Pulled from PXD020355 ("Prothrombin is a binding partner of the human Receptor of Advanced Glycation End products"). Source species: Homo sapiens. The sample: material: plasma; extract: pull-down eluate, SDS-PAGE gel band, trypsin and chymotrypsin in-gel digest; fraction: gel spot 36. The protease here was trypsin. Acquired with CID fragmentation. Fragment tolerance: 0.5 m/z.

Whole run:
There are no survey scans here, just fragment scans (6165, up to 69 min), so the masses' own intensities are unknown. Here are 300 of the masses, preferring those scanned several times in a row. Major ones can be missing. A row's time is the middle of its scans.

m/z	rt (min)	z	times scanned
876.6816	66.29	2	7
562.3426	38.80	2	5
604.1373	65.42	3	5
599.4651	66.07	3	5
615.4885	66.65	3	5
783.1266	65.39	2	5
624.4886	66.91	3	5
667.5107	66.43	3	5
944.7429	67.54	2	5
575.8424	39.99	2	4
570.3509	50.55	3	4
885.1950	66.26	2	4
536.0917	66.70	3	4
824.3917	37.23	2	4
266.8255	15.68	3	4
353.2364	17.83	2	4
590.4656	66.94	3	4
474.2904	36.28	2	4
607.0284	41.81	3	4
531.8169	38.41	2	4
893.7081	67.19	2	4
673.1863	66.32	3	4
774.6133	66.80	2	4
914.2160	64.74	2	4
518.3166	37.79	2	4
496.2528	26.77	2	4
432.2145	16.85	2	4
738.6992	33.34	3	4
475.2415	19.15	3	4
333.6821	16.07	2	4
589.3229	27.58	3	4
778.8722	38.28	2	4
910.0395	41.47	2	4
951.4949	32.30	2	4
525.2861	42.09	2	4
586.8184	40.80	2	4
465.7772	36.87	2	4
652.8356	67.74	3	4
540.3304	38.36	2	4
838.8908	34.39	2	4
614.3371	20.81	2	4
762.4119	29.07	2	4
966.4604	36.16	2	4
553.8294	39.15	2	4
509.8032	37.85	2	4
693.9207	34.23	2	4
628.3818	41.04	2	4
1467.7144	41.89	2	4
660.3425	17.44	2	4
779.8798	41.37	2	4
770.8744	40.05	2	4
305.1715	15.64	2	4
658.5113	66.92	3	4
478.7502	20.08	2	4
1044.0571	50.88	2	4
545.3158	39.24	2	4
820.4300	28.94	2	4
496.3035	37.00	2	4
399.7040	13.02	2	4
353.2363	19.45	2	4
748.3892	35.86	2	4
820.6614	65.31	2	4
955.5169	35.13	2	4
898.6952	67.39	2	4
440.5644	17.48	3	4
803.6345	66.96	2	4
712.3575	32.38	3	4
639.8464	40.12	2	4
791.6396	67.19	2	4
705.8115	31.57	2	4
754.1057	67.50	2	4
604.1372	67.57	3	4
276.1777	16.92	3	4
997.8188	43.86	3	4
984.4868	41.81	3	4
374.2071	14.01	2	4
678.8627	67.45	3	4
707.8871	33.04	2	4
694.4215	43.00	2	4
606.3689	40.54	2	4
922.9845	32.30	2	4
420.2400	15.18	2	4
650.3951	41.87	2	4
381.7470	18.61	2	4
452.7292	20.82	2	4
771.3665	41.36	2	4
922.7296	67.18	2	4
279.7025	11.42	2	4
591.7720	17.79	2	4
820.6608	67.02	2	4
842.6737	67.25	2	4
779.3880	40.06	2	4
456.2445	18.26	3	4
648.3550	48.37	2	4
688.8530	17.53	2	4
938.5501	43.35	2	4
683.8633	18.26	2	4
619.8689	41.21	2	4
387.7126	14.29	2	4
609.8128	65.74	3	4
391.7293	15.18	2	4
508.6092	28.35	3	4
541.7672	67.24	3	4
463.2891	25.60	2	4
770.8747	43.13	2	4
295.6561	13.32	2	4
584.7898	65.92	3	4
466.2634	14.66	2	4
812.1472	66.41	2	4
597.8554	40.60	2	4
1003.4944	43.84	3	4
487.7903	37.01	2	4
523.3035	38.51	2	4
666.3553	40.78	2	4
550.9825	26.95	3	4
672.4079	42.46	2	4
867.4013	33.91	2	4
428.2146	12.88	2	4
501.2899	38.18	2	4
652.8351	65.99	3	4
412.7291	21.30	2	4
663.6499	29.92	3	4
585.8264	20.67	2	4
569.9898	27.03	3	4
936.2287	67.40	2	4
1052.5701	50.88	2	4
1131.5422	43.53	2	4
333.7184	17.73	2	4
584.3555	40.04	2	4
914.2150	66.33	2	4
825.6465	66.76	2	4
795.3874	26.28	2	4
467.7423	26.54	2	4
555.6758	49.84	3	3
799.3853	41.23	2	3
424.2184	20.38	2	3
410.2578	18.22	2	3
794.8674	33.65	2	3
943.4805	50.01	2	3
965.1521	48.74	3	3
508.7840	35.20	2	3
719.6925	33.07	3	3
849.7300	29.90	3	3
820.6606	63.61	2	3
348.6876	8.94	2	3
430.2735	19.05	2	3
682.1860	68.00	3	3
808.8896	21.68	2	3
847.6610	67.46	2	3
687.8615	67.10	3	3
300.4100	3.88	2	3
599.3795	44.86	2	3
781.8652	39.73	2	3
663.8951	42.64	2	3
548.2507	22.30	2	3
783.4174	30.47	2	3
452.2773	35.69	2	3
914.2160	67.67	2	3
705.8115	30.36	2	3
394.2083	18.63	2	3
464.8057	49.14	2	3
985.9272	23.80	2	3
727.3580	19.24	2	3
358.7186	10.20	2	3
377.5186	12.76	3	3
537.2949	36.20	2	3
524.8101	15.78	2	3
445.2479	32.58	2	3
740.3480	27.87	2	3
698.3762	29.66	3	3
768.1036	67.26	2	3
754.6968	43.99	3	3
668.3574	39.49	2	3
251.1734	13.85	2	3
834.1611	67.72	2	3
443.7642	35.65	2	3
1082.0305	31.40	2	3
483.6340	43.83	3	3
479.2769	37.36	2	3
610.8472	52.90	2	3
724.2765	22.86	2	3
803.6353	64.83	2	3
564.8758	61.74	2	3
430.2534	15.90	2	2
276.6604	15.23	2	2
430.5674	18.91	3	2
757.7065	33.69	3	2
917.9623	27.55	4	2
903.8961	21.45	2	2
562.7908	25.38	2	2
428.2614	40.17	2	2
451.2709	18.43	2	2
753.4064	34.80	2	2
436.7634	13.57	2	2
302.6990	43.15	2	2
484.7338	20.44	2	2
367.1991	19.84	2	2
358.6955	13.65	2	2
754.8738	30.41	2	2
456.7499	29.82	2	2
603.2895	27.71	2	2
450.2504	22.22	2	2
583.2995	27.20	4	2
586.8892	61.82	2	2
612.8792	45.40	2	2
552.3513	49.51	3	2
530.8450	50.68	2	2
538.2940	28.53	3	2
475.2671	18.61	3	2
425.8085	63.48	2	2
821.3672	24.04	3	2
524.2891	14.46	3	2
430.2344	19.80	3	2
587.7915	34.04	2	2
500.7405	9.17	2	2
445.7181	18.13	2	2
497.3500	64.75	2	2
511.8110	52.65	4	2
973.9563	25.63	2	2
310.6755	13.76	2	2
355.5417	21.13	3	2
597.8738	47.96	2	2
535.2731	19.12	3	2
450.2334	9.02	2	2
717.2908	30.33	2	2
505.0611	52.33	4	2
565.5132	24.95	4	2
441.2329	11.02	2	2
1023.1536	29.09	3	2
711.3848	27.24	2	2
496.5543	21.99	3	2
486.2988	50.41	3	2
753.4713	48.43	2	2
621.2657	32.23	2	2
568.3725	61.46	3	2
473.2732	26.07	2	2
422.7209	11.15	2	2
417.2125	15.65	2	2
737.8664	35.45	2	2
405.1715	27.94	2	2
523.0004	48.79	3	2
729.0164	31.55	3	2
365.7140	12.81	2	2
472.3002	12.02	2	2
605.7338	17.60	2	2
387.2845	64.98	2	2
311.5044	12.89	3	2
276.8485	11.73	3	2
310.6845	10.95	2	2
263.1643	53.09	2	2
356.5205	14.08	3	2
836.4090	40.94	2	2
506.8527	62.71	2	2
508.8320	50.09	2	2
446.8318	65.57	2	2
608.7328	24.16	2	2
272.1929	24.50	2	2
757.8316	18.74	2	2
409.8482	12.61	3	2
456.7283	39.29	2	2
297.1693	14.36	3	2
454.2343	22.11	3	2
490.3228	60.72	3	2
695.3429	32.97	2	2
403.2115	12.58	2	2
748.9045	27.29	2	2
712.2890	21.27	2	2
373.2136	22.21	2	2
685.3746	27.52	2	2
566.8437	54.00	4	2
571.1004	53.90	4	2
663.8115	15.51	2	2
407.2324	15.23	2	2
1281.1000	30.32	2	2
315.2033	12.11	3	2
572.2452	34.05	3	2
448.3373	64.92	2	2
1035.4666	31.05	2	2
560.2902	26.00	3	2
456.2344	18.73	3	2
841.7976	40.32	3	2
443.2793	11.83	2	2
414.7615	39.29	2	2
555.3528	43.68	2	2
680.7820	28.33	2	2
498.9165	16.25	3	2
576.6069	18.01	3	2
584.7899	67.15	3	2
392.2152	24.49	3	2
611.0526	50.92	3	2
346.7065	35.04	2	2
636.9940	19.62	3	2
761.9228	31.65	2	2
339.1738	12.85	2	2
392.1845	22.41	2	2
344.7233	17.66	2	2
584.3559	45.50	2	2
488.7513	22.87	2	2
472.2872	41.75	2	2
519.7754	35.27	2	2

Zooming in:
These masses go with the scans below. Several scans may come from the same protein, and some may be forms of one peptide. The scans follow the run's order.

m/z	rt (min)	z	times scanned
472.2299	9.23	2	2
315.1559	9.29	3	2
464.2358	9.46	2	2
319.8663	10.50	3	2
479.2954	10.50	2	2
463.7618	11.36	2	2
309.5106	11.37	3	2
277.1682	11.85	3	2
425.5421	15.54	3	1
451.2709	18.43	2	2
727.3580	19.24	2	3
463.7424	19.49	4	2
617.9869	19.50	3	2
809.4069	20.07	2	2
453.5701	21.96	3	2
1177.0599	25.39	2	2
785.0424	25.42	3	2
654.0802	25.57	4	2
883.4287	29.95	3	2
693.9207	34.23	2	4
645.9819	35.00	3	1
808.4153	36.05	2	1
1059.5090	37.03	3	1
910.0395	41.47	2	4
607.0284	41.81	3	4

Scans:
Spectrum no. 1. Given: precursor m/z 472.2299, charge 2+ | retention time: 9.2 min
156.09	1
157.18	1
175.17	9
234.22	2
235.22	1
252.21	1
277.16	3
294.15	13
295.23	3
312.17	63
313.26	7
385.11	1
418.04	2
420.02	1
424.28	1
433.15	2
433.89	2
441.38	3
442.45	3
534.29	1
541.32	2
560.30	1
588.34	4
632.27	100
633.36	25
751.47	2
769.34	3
Plausible peptides:
1. TC(cam)RVDHR (95%)
Peak identities: 175.17 [y1]; 294.15 [y2-H2O]; 312.17 [y2]; 418.04 [b3]; 632.27 [b5]; 633.36 [b5 13C]; 751.47 [b6-H2O]; 769.34 [b6]

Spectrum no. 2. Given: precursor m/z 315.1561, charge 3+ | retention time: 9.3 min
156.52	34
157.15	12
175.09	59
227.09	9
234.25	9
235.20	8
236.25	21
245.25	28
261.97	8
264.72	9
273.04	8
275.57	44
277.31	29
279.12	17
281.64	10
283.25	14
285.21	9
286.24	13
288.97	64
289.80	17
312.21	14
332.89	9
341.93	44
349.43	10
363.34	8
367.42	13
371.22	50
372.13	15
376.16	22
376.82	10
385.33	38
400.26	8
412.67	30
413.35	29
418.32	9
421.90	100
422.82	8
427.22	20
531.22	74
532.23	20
The same neutral mass as scan 1, at another charge and at about the same time. Recurring here: scan 1's b3, y1 and y2.
Plausible peptides:
1. TC(cam)RVDHR (99%)
Peak identities: 175.09 [y1]; 261.97 [b2]; 312.21 [y2]; 341.93 [y5^2]; 385.33 [b6^2]; 418.32 [b3]; 421.90 [y6^2]; 427.22 [y3]

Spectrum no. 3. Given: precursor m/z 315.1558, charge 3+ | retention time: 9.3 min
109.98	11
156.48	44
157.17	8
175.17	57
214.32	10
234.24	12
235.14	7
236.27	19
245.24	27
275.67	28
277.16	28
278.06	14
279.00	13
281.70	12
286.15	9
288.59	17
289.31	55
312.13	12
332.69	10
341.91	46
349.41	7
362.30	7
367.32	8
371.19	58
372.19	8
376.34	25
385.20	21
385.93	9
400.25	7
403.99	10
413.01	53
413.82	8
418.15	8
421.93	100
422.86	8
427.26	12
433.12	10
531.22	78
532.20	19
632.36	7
The same neutral mass as scan 1, in a different charge state and at about the same time. Shared peaks include that scan's b3, b5, y1 and y2.
Plausible peptides:
1. TC(cam)RVDHR (99%)
Peak identities: 109.98 [H immonium]; 175.17 [y1]; 214.32 [y3^2]; 234.24 [a2]; 281.70 [y6^3]; 312.13 [y2]; 341.91 [y5^2]; 376.34 [b6-H2O^2]; 385.20 [b6^2]; 400.25 [b3-H2O]; 418.15 [b3]; 421.93 [y6^2]; 427.26 [y3]; 632.36 [b5]

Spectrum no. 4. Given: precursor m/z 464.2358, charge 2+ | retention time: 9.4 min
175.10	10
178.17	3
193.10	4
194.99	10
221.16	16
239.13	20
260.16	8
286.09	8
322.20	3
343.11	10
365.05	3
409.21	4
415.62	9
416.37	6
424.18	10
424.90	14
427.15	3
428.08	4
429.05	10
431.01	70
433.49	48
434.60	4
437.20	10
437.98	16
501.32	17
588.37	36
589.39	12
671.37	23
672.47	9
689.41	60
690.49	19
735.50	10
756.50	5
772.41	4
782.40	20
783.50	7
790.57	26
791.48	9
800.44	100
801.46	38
Plausible peptides:
1. HTTSPTQR (99%)
Peak identities: 175.10 [y1]; 221.16 [b2-H2O]; 239.13 [b2]; 322.20 [b3-H2O]; 409.21 [b4-H2O]; 427.15 [b4]; 501.32 [y4]; 588.37 [y5]; 589.39 [y5 13C]; 671.37 [y6-H2O]; 672.47 [y6-H2O 13C]; 689.41 [y6]; 690.49 [y6 13C]; 772.41 [y7-H2O]; 790.57 [y7]; 791.48 [y7 13C]

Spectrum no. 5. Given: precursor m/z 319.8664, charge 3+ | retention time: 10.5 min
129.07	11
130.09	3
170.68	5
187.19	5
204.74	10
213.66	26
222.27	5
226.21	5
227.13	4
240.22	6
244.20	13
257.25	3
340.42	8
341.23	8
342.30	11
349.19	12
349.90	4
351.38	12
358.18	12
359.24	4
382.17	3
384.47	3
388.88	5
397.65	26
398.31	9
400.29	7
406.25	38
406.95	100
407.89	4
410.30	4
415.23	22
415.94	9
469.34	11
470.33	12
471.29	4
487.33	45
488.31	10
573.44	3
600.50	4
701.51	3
Plausible peptides:
1. KQTISRPK (99%)
Peak identities: 129.07 [b2^2 or y1-H2O]; 226.21 [y2-H2O]; 240.22 [b2-NH3]; 244.20 [y2]; 257.25 [b2]; 341.23 [b3-NH3]; 342.30 [y6-H2O^2]; 349.19 [b6-NH3^2 or b6-H2O^2]; 351.38 [y6^2]; 358.18 [b3]; 359.24 [b3 13C]; 397.65 [b7-H2O^2 or b7-NH3^2]; 400.29 [y3]; 406.25 [b7^2]; 415.23 [y7^2]; 469.34 [y4-H2O]; 470.33 [y4-NH3]; 487.33 [y4]; 488.31 [y4 13C]; 600.50 [y5]; 701.51 [y6]

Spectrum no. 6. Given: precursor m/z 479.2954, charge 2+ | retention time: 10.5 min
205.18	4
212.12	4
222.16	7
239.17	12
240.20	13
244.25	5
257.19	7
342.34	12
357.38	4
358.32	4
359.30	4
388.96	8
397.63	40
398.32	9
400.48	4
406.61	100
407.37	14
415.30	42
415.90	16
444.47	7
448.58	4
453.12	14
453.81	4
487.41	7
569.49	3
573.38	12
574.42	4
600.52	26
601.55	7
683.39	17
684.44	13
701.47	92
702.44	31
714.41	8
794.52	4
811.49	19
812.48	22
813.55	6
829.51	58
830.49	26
The same neutral mass as scan 5, in a different charge state and at about the same time. Shared peaks include scan 5's b2, b3, y3, y4, y5, y6 and y7^2.
Plausible peptides:
1. KQTISRPK (99%)
Peak identities: 239.17 [b2-H2O]; 240.20 [b2-NH3]; 257.19 [b2]; 342.34 [y6-H2O^2]; 358.32 [b3]; 400.48 [y3]; 406.61 [b7^2 or y7-H2O^2]; 415.30 [y7^2]; 487.41 [y4]; 600.52 [y5]; 601.55 [y5 13C]; 683.39 [y6-H2O]; 701.47 [y6]; 702.44 [y6 13C]; 714.41 [b6]; 794.52 [b7-NH3]; 811.49 [b7]; 812.48 [y7-NH3]; 813.55 [y7-NH3 13C]; 829.51 [y7]; 830.49 [y7 13C]

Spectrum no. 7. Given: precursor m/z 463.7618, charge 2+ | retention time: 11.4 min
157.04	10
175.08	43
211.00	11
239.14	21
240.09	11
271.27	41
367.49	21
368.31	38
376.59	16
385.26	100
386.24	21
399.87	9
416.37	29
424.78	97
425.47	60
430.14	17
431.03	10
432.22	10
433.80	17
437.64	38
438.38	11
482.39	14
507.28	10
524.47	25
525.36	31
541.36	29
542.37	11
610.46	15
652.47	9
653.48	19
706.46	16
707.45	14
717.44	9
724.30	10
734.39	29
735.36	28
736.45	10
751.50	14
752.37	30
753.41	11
Plausible peptides:
1. QQERPIR (98%)
Peak identities: 157.04 [y1-H2O]; 175.08 [y1]; 239.14 [b2-H2O]; 271.27 [y4^2]; 385.26 [y3]; 399.87 [y6^2]; 541.36 [y4]; 542.37 [y4 13C]; 734.39 [b6-H2O]; 752.37 [b6]; 753.41 [b6 13C]

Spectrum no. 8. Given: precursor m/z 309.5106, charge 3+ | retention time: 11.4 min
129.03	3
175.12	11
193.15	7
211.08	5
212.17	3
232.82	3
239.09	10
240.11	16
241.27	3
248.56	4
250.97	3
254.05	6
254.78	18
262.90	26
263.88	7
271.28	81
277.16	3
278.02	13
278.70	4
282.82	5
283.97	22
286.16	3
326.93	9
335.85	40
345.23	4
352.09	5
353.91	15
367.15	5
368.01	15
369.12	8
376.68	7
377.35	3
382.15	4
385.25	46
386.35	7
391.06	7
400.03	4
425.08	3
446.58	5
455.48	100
Same neutral mass as scan 7, in a different charge state and at about the same time. The peaks in common include scan 7's y1, y3 and y4^2.
Plausible peptides:
1. QQERPIR (99%)
Peak identities: 175.12 [y1]; 239.09 [b2-H2O]; 240.11 [b2-NH3]; 262.90 [b4-H2O^2 or y4-NH3^2]; 271.28 [y4^2]; 326.93 [y5-H2O^2]; 335.85 [y5^2]; 385.25 [y3]

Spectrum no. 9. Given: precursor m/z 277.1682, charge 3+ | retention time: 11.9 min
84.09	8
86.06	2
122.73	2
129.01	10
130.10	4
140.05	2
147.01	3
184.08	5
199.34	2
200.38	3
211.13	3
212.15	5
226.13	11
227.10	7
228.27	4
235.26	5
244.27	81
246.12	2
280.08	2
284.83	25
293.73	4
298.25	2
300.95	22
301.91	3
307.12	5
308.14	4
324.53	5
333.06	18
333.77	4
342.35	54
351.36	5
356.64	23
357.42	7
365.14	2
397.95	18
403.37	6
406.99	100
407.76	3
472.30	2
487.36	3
Against scan 5, this peptide measures about 128.09 Da lighter. Shared peaks include that scan's y4 and y6^2. Moved by the same mass, divided by the ion's charge: that scan's b7^2 to 342.35 (b6^2 here).
Plausible peptides:
1. QTISRPK (99%)
Peak identities: 86.06 [L/I immonium]; 129.01 [y1-H2O]; 147.01 [y1]; 212.15 [b2-H2O]; 226.13 [y2-H2O]; 244.27 [y2 or y4^2]; 284.83 [b5-H2O^2]; 300.95 [y5^2]; 333.06 [b6-H2O^2]; 342.35 [b6^2]; 351.36 [y6^2]; 487.36 [y4]

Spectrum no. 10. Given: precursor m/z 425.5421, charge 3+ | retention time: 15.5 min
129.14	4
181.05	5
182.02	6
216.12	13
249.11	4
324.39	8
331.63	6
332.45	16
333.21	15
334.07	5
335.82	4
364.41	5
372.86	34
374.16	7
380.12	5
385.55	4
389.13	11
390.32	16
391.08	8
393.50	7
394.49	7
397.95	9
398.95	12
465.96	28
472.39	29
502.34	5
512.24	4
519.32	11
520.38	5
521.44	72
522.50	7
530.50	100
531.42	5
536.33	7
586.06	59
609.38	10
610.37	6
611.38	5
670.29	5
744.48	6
Plausible peptides:
1. SQEWPKESQR (99%)
Peak identities: 216.12 [b2]; 324.39 [y5^2]; 372.86 [y6^2]; 390.32 [y3]; 465.96 [y7^2]; 502.34 [y4-NH3]; 519.32 [y4]; 521.44 [y8-H2O^2]; 530.50 [y8^2]; 744.48 [y6]

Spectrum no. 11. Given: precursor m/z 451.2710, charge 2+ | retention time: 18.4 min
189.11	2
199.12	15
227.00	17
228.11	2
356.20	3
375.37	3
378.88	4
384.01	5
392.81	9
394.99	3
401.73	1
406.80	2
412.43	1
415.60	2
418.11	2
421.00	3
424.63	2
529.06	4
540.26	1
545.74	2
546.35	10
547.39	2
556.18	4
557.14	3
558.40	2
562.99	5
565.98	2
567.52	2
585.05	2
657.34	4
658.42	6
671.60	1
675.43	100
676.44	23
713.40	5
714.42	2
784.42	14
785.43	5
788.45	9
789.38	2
Plausible peptides:
1. ILEKTQAV (99%)
Peak identities: 189.11 [y2]; 199.12 [a2]; 227.00 [b2]; 356.20 [b3]; 392.81 [b7^2]; 418.11 [y4]; 546.35 [y5]; 547.39 [y5 13C]; 657.34 [y6-H2O]; 658.42 [y6-NH3]; 675.43 [y6]; 676.44 [y6 13C]; 713.40 [b6]; 714.42 [b6 13C]; 784.42 [b7]; 785.43 [b7 13C]; 788.45 [y7]; 789.38 [y7 13C]

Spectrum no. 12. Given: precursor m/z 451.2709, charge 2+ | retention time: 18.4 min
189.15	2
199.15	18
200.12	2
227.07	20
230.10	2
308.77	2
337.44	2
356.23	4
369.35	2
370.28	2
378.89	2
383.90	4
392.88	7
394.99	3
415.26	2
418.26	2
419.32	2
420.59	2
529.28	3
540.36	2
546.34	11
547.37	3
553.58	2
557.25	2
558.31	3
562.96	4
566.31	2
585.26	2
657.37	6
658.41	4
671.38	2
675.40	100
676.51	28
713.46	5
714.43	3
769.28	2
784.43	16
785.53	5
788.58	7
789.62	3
Same precursor as scan 11 and at about the same time. Shared peaks include scan 11's b3, b6, b7, y2, y4, y5, y6 and y7.
Plausible peptides:
1. ILEKTQAV (99%)
Peak identities: 189.15 [y2]; 199.15 [a2]; 227.07 [b2]; 356.23 [b3]; 394.99 [y7^2]; 418.26 [y4]; 529.28 [y5-NH3]; 546.34 [y5]; 547.37 [y5 13C]; 657.37 [y6-H2O]; 675.40 [y6]; 676.51 [y6 13C]; 713.46 [b6]; 714.43 [b6 13C]; 784.43 [b7]; 785.53 [b7 13C]; 788.58 [y7]; 789.62 [y7 13C]

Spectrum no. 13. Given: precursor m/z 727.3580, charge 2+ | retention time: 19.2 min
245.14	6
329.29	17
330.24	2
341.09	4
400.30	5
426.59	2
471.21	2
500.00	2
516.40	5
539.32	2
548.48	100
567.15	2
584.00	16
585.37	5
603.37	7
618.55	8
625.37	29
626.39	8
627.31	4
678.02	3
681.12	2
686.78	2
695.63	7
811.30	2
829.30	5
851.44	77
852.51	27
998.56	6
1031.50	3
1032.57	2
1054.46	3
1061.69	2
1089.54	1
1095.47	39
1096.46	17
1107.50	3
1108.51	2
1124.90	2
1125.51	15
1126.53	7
Plausible peptides:
1. VTSAPM(ox)PEPQAPGR (99%)
Peak identities: 329.29 [y3]; 341.09 [b4-H2O]; 400.30 [y4]; 500.00 [y9^2]; 548.48 [y10^2]; 584.00 [y11^2]; 585.37 [b6-H2O]; 603.37 [b6]; 625.37 [y6]; 626.39 [y6 13C]; 678.02 [y13^2]; 811.30 [b8-H2O]; 829.30 [b8]; 851.44 [y8]; 852.51 [y8 13C]; 998.56 [y9]; 1054.46 [b10]; 1095.47 [y10]; 1096.46 [y10 13C]; 1107.50 [b11-H2O]; 1125.51 [b11]; 1126.53 [b11 13C]

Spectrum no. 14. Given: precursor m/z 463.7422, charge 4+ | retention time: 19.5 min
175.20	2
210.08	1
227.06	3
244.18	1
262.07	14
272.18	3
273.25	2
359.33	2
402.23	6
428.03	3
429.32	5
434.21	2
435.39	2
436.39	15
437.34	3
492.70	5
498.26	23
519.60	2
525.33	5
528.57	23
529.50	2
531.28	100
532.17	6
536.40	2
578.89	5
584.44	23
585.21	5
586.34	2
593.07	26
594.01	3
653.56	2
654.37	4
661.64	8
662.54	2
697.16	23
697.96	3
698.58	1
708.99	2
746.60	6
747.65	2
Plausible peptides:
1. TC(cam)VVAHEALPNRVTER (99%)
Peak identities: 262.07 [b2]; 436.39 [y7^2]; 492.70 [y8^2]; 498.26 [y13^3]; 528.57 [y9^2]; 531.28 [b5]; 532.17 [b5 13C]; 593.07 [y10^2]; 661.64 [y11^2]; 697.16 [y12^2]; 746.60 [y13^2]

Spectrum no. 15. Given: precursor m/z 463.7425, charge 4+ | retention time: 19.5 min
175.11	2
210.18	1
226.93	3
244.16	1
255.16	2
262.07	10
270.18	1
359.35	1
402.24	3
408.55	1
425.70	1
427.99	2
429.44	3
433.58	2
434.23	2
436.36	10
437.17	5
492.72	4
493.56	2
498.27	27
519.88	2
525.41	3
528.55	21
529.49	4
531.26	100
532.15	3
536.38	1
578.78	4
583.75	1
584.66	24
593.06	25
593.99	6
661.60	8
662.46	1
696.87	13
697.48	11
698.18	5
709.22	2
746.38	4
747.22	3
Same precursor as scan 14 and at about the same time. Shared peaks include scan 14's y7^2, y8^2, y9^2, y10^2, y11^2, y12^2, y13^2 and y13^3.
Plausible peptides:
1. TC(cam)VVAHEALPNRVTER (99%)
Peak identities: 262.07 [b2]; 436.36 [y7^2]; 492.72 [y8^2]; 498.27 [y13^3]; 528.55 [y9^2]; 531.26 [b5]; 532.15 [b5 13C]; 584.66 [y15^3 or y10-NH3^2]; 593.06 [y10^2]; 661.60 [y11^2]; 696.87 [y12^2]; 746.38 [y13^2]

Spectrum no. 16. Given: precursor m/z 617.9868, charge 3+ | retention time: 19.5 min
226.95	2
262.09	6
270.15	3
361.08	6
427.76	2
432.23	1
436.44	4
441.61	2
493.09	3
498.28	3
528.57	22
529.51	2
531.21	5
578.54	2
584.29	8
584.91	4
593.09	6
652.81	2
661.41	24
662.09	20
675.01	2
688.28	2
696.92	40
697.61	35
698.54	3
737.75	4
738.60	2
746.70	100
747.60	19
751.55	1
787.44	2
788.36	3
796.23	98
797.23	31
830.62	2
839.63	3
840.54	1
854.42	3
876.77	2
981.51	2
Same neutral mass as scan 14, at another charge and at about the same time. The peaks in common include that scan's b2, y7^2, y9^2, y10^2, y11^2, y12^2 and y13^2.
Plausible peptides:
1. TC(cam)VVAHEALPNRVTER (99%)
Peak identities: 262.09 [b2]; 361.08 [b3]; 436.44 [y7^2]; 528.57 [y9^2]; 593.09 [y10^2]; 661.41 [y11^2]; 675.01 [b12^2]; 696.92 [y12^2]; 746.70 [y13^2]; 796.23 [y14^2]; 839.63 [b15^2]; 854.42 [y7-NH3]; 981.51 [b9]

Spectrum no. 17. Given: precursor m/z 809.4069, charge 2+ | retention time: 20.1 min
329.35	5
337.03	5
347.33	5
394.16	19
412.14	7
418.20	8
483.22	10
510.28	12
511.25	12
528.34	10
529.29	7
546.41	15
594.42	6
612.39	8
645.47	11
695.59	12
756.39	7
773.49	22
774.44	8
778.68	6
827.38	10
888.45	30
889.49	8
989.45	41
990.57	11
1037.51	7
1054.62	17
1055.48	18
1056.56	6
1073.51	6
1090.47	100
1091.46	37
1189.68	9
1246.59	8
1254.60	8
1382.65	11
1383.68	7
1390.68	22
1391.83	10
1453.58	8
Plausible peptides:
1. QVGSGVTTDQVQAEAK (99%)
Peak identities: 329.35 [y3-H2O]; 347.33 [y3]; 412.14 [b5-NH3]; 418.20 [y4]; 510.28 [b6-H2O]; 511.25 [b6-NH3]; 528.34 [b6]; 546.41 [y5]; 612.39 [b7-NH3]; 645.47 [y6]; 756.39 [y7-NH3]; 773.49 [y7]; 774.44 [y7 13C]; 827.38 [b9-H2O]; 888.45 [y8]; 889.49 [y8 13C]; 989.45 [y9]; 990.57 [y9 13C]; 1054.62 [b11-H2O]; 1055.48 [b11-NH3]; 1056.56 [b11-NH3 13C]; 1073.51 [y10-NH3]; 1090.47 [y10]; 1091.46 [y10 13C]; 1189.68 [y11]; 1246.59 [y12]; 1254.60 [b13-NH3]; 1382.65 [b14-H2O]; 1390.68 [y14]; 1391.83 [y14 13C]; 1453.58 [b15-H2O]

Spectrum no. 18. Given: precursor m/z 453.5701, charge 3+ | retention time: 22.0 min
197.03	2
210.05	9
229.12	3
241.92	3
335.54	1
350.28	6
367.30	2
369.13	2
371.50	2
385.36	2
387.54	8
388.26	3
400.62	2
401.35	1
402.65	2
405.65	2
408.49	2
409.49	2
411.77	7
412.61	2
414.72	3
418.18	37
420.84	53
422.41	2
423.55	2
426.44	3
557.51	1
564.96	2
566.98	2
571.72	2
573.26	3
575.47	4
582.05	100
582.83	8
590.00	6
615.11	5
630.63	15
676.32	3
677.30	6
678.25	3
Plausible peptides:
1. VPPRDGFFGNPR (35%)
Peak identities: 197.03 [b2]; 420.84 [y11^3]; 582.05 [y10^2]; 630.63 [y11^2]

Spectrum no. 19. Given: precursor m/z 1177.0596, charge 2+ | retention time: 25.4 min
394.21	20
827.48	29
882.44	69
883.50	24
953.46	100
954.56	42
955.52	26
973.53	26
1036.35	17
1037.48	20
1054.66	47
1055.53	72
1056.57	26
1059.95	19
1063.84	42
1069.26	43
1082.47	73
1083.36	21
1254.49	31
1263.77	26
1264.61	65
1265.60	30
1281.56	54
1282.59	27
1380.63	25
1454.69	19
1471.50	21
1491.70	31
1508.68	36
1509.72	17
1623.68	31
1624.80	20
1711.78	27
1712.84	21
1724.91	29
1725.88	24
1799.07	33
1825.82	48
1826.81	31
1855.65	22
Relative to scan 17, the neutral mass is about 735.31 Da heavier. Moved by the same mass: scan 17's y3 to 1082.47 (y10 here), y5 to 1281.56 (y12 here), y6 to 1380.63 (y13 here), y7 to 1508.68 (y14 here), y8 to 1623.68 (y15 here).
Plausible peptides:
1. QVGSGVTTDQVQAEAKESGPTTY (99%)
Peak identities: 827.48 [b9-H2O]; 882.44 [y8]; 883.50 [y8 13C]; 953.46 [y9]; 954.56 [y9 13C]; 973.53 [b10]; 1063.84 [y21^2]; 1082.47 [y10]; 1083.36 [y10 13C]; 1281.56 [y12]; 1282.59 [y12 13C]; 1380.63 [y13]; 1454.69 [b15-NH3]; 1491.70 [y14-NH3]; 1508.68 [y14]; 1509.72 [y14 13C]; 1623.68 [y15]; 1624.80 [y15 13C]; 1711.78 [b17-NH3]; 1712.84 [b17-NH3 13C]; 1724.91 [y16]; 1725.88 [y16 13C]; 1825.82 [y17]; 1826.81 [y17 13C]

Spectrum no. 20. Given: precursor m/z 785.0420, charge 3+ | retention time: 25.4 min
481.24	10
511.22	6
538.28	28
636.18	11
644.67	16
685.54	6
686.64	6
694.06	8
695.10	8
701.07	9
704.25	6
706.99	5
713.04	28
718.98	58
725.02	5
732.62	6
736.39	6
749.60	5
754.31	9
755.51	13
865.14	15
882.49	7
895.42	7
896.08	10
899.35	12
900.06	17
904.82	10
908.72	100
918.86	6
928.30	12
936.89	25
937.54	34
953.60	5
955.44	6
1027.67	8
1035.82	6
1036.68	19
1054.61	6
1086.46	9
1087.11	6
Plausible peptides:
1. QVGSGVTTDQVQAEAKESGPTTY (90%)
Peak identities: 481.24 [y4]; 511.22 [b6-NH3]; 538.28 [y5]; 636.18 [b13^2]; 701.07 [b14^2]; 754.31 [y7]; 865.14 [b17^2]; 882.49 [y8]; 908.72 [b18^2]; 936.89 [b19^2]; 953.60 [y9]; 955.44 [b10-H2O]; 1086.46 [b22^2]

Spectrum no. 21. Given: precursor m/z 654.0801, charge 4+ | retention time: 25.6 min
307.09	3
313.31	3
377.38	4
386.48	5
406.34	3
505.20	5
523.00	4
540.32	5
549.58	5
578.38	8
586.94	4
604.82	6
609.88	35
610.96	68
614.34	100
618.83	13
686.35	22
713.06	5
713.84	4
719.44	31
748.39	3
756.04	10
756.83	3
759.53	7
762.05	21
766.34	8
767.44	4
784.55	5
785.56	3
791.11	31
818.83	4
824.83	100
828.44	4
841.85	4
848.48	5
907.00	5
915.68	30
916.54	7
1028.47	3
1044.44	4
Plausible peptides:
1. AATSQVLLPSKDVMQGTDEHVVC(cam)K (99%)
Peak identities: 307.09 [y2]; 406.34 [y3]; 505.20 [y4]; 540.32 [b6-H2O]; 578.38 [y15^3]; 586.94 [y10^2]; 610.96 [y16^3]; 686.35 [y18^3]; 719.44 [y19^3]; 759.53 [y13^2]; 762.05 [y20^3]; 784.55 [b8]; 791.11 [y21^3]; 824.83 [y22^3]; 915.68 [y16^2]; 1028.47 [y18^2]; 1044.44 [y9]

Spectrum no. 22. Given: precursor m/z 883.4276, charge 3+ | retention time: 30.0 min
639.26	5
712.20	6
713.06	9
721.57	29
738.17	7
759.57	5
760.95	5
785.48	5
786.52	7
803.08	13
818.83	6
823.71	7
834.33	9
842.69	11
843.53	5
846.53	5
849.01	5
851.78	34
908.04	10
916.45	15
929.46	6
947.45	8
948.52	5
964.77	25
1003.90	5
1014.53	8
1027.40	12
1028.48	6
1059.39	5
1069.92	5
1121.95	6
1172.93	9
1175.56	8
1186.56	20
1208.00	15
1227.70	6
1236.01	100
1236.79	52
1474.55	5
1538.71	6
Plausible peptides:
1. YAATSQVLLPSKDVMQGTDEHVVC(cam) (99%)
Peak identities: 721.57 [b7]; 759.57 [y13^2]; 803.08 [y14^2 or b15^2]; 834.33 [b8]; 842.69 [y15-H2O^2]; 851.78 [y15^2]; 908.04 [y16^2]; 916.45 [y8]; 929.46 [b9-H2O]; 947.45 [b9]; 948.52 [b9 13C]; 964.77 [y17^2]; 1003.90 [b19^2]; 1027.40 [y9-NH3 or b10-NH3]; 1121.95 [y20^2]; 1175.56 [y10]; 1186.56 [b22^2]; 1208.00 [y22^2]; 1236.01 [b23^2]

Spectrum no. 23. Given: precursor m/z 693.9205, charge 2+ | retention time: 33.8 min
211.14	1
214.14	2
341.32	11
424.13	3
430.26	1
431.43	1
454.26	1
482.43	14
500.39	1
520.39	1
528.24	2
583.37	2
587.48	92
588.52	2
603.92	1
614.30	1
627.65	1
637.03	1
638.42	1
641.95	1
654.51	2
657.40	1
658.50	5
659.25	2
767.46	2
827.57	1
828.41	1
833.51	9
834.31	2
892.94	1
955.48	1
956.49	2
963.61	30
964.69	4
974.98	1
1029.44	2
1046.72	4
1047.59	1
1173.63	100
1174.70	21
Plausible peptides:
1. NVPLPVIAELPPK (99%)
Peak identities: 214.14 [b2]; 341.32 [y3]; 424.13 [b4]; 482.43 [y9^2]; 587.48 [y11^2]; 654.51 [y6]; 963.61 [y9]; 964.69 [y9 13C]; 1046.72 [b10]; 1047.59 [b10 13C]; 1173.63 [y11]; 1174.70 [y11 13C]

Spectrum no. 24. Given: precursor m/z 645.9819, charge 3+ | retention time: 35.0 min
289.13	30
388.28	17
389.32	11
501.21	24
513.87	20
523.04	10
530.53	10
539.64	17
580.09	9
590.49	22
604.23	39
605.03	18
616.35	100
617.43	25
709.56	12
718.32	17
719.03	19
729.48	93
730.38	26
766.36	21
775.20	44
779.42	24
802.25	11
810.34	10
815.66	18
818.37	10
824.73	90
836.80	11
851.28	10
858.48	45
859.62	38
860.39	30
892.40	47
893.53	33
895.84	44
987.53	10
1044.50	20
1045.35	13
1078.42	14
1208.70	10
Plausible peptides:
1. YHDTDFLGEELDIVAAK (99%)
Peak identities: 289.13 [y3]; 388.28 [y4]; 501.21 [y5]; 513.87 [y10-H2O^2]; 523.04 [y10^2]; 539.64 [b9^2]; 604.23 [b10^2]; 616.35 [y6]; 617.43 [y6 13C]; 718.32 [b12^2]; 729.48 [y7]; 730.38 [y7 13C]; 775.20 [b13^2]; 779.42 [b6]; 818.37 [y15^2]; 824.73 [b14^2]; 858.48 [y8]; 892.40 [b7]; 893.53 [b7 13C]; 895.84 [b16^2]; 987.53 [y9]; 1044.50 [y10]; 1045.35 [y10 13C]; 1078.42 [b9]

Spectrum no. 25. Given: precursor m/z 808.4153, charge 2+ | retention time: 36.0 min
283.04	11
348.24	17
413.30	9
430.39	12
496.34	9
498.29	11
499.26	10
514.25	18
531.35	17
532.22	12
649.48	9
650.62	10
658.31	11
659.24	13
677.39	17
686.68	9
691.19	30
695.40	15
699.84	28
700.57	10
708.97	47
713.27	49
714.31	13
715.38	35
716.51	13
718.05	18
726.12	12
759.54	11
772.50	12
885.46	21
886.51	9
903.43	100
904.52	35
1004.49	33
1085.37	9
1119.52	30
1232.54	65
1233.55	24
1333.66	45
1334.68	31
Plausible peptides:
1. STKLTC(cam)LVTDLTTY (99%)
Peak identities: 283.04 [y2]; 413.30 [b4-NH3]; 430.39 [b4]; 514.25 [b5-NH3]; 531.35 [b5]; 691.19 [b6]; 713.27 [y6]; 714.31 [y6 13C]; 718.05 [b13^2]; 885.46 [b8-H2O]; 886.51 [b8-H2O 13C]; 903.43 [b8]; 904.52 [b8 13C]; 1004.49 [b9]; 1085.37 [y9]; 1119.52 [b10]; 1232.54 [b11]; 1233.55 [b11 13C]; 1333.66 [b12]; 1334.68 [b12 13C]

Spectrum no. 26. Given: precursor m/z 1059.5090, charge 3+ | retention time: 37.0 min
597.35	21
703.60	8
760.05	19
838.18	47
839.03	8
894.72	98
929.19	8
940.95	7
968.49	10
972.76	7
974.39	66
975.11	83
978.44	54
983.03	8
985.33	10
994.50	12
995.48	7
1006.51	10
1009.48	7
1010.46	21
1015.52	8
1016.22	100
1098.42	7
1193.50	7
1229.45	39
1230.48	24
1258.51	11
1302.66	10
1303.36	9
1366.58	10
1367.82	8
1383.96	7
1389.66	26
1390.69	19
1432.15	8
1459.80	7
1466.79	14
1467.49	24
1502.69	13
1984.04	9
Plausible peptides:
1. KAPDAGGC(cam)LHADPDLGVLC(cam)PTGC(cam)QLQEALL (90%)
Peak identities: 597.35 [b7 or b12^2]; 703.60 [b14^2]; 760.05 [b15^2]; 838.18 [b17^2]; 894.72 [b18^2]; 974.39 [y8]; 978.44 [b28^3]; 1016.22 [b29^3]; 1193.50 [b12]; 1229.45 [y11]; 1230.48 [y11 13C]; 1302.66 [b25^2]; 1366.58 [b26^2]; 1389.66 [y12]; 1390.69 [y12 13C]; 1466.79 [b28^2]; 1502.69 [y13]; 1984.04 [y18]

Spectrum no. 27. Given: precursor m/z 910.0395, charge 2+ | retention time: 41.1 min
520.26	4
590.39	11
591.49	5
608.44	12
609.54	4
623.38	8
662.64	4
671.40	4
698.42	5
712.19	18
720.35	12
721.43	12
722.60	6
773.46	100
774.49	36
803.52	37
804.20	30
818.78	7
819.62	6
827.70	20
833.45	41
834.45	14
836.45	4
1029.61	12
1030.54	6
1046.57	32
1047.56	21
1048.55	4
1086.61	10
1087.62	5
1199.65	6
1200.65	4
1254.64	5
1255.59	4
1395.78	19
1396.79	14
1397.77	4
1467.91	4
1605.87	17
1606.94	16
Compared with scan 23, this peptide measures about 432.24 Da heavier. Recurring here: that scan's b10. Moved by the same mass, divided by the ion's charge: that scan's y3 to 773.46 (y7 here), y6 to 1086.61 (y10 here), y9 to 1395.78 (y13 here), y9^2 to 698.42 (y13^2 here), y11 to 1605.87 (y15 here).
Plausible peptides:
1. NVPLPVIAELPPKVSVF (99%)
Peak identities: 698.42 [y13^2]; 773.46 [y7]; 774.49 [y7 13C]; 803.52 [y15^2]; 827.70 [b16^2]; 1029.61 [b10-NH3]; 1030.54 [b10-NH3 13C]; 1046.57 [b10]; 1047.56 [b10 13C]; 1086.61 [y10]; 1087.62 [y10 13C]; 1199.65 [y11]; 1200.65 [y11 13C]; 1395.78 [y13]; 1396.79 [y13 13C]; 1467.91 [b14]; 1605.87 [y15]; 1606.94 [y15 13C]

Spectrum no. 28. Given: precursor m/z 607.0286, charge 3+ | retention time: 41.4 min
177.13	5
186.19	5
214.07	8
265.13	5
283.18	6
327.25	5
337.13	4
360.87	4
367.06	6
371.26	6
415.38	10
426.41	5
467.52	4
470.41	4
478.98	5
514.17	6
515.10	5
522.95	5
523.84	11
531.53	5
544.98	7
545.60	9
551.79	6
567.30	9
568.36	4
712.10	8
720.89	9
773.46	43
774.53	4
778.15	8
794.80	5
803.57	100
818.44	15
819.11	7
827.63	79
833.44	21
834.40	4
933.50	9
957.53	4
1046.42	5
Same neutral mass as scan 27, in a different charge state and at about the same time. Shared peaks include that scan's b10, b16^2, y7 and y15^2.
Plausible peptides:
1. NVPLPVIAELPPKVSVF (80%)
Peak identities: 186.19 [a2]; 214.07 [b2]; 265.13 [y2]; 283.18 [a3]; 467.52 [b9^2]; 523.84 [b10^2]; 773.46 [y7]; 774.53 [y7 13C]; 778.15 [b15^2]; 803.57 [y15^2]; 818.44 [b16-H2O^2]; 827.63 [b16^2]; 933.50 [b9]; 1046.42 [b10]

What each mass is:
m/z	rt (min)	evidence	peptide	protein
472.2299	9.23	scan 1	TC(cam)RVDHR	IGHM (or a close relative)
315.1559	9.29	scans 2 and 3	TC(cam)RVDHR	IGHM (or a close relative)
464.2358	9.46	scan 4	HTTSPTQR	F11
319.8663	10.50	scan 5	KQTISRPK	IGHM (or a close relative)
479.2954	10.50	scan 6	KQTISRPK	IGHM (or a close relative)
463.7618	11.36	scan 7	QQERPIR	FGB
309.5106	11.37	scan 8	QQERPIR	FGB
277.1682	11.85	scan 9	QTISRPK	IGHM (or a close relative)
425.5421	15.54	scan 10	SQEWPKESQR	F11
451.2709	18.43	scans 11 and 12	ILEKTQAV	F11
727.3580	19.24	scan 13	VTSAPM(ox)PEPQAPGR	IGHM (or a close relative)
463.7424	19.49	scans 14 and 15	TC(cam)VVAHEALPNRVTER	IGHM (or a close relative)
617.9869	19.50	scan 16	TC(cam)VVAHEALPNRVTER	IGHM (or a close relative)
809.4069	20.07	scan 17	QVGSGVTTDQVQAEAK	IGHM (or a close relative)
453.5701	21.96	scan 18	VPPRDGFFGNPR (only a guess)	IGHM (or a close relative), if the peptide is right
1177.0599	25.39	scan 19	QVGSGVTTDQVQAEAKESGPTTY	IGHM (or a close relative)
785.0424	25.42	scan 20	QVGSGVTTDQVQAEAKESGPTTY	IGHM (or a close relative)
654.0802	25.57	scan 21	AATSQVLLPSKDVMQGTDEHVVC(cam)K	IGHM
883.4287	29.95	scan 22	YAATSQVLLPSKDVMQGTDEHVVC(cam)	IGHM
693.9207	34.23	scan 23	NVPLPVIAELPPK	IGHM (or a close relative)
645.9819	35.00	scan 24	YHDTDFLGEELDIVAAK	F11
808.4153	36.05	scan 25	STKLTC(cam)LVTDLTTY	IGHM (or a close relative)
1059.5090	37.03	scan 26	KAPDAGGC(cam)LHADPDLGVLC(cam)PTGC(cam)QLQEALL	FGB
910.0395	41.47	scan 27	NVPLPVIAELPPKVSVF	IGHM (or a close relative)
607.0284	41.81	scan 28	NVPLPVIAELPPKVSVF (uncertain)	IGHM (or a close relative), if the peptide is right

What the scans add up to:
- Scans 1, 2, 3, 5, 6, 9, 13, 14, 15, 16, 17, 19, 20, 21, 22, 23, 25 and 27: 12 peptides of Immunoglobulin heavy constant mu (IGHM, P01871). These scans cover residues 65-89, 100-116, 154-176, 196-202, 239-252, 315-322, 378-391 and 412-427 of its 474 residues. 10 of the peptides could also come from a close relative. Scans 18 and 28 may belong here too.
- Scans 4, 10, 11, 12 and 24: 4 peptides of Coagulation factor XI (F11, P03951). These scans cover residues 243-252, 296-312, 406-413 and 618-625 of its 625 residues.
- Scans 7, 8 and 26: 2 peptides of Fibrinogen beta chain (FGB, P02675). These scans cover residues 88-124 of its 491 residues.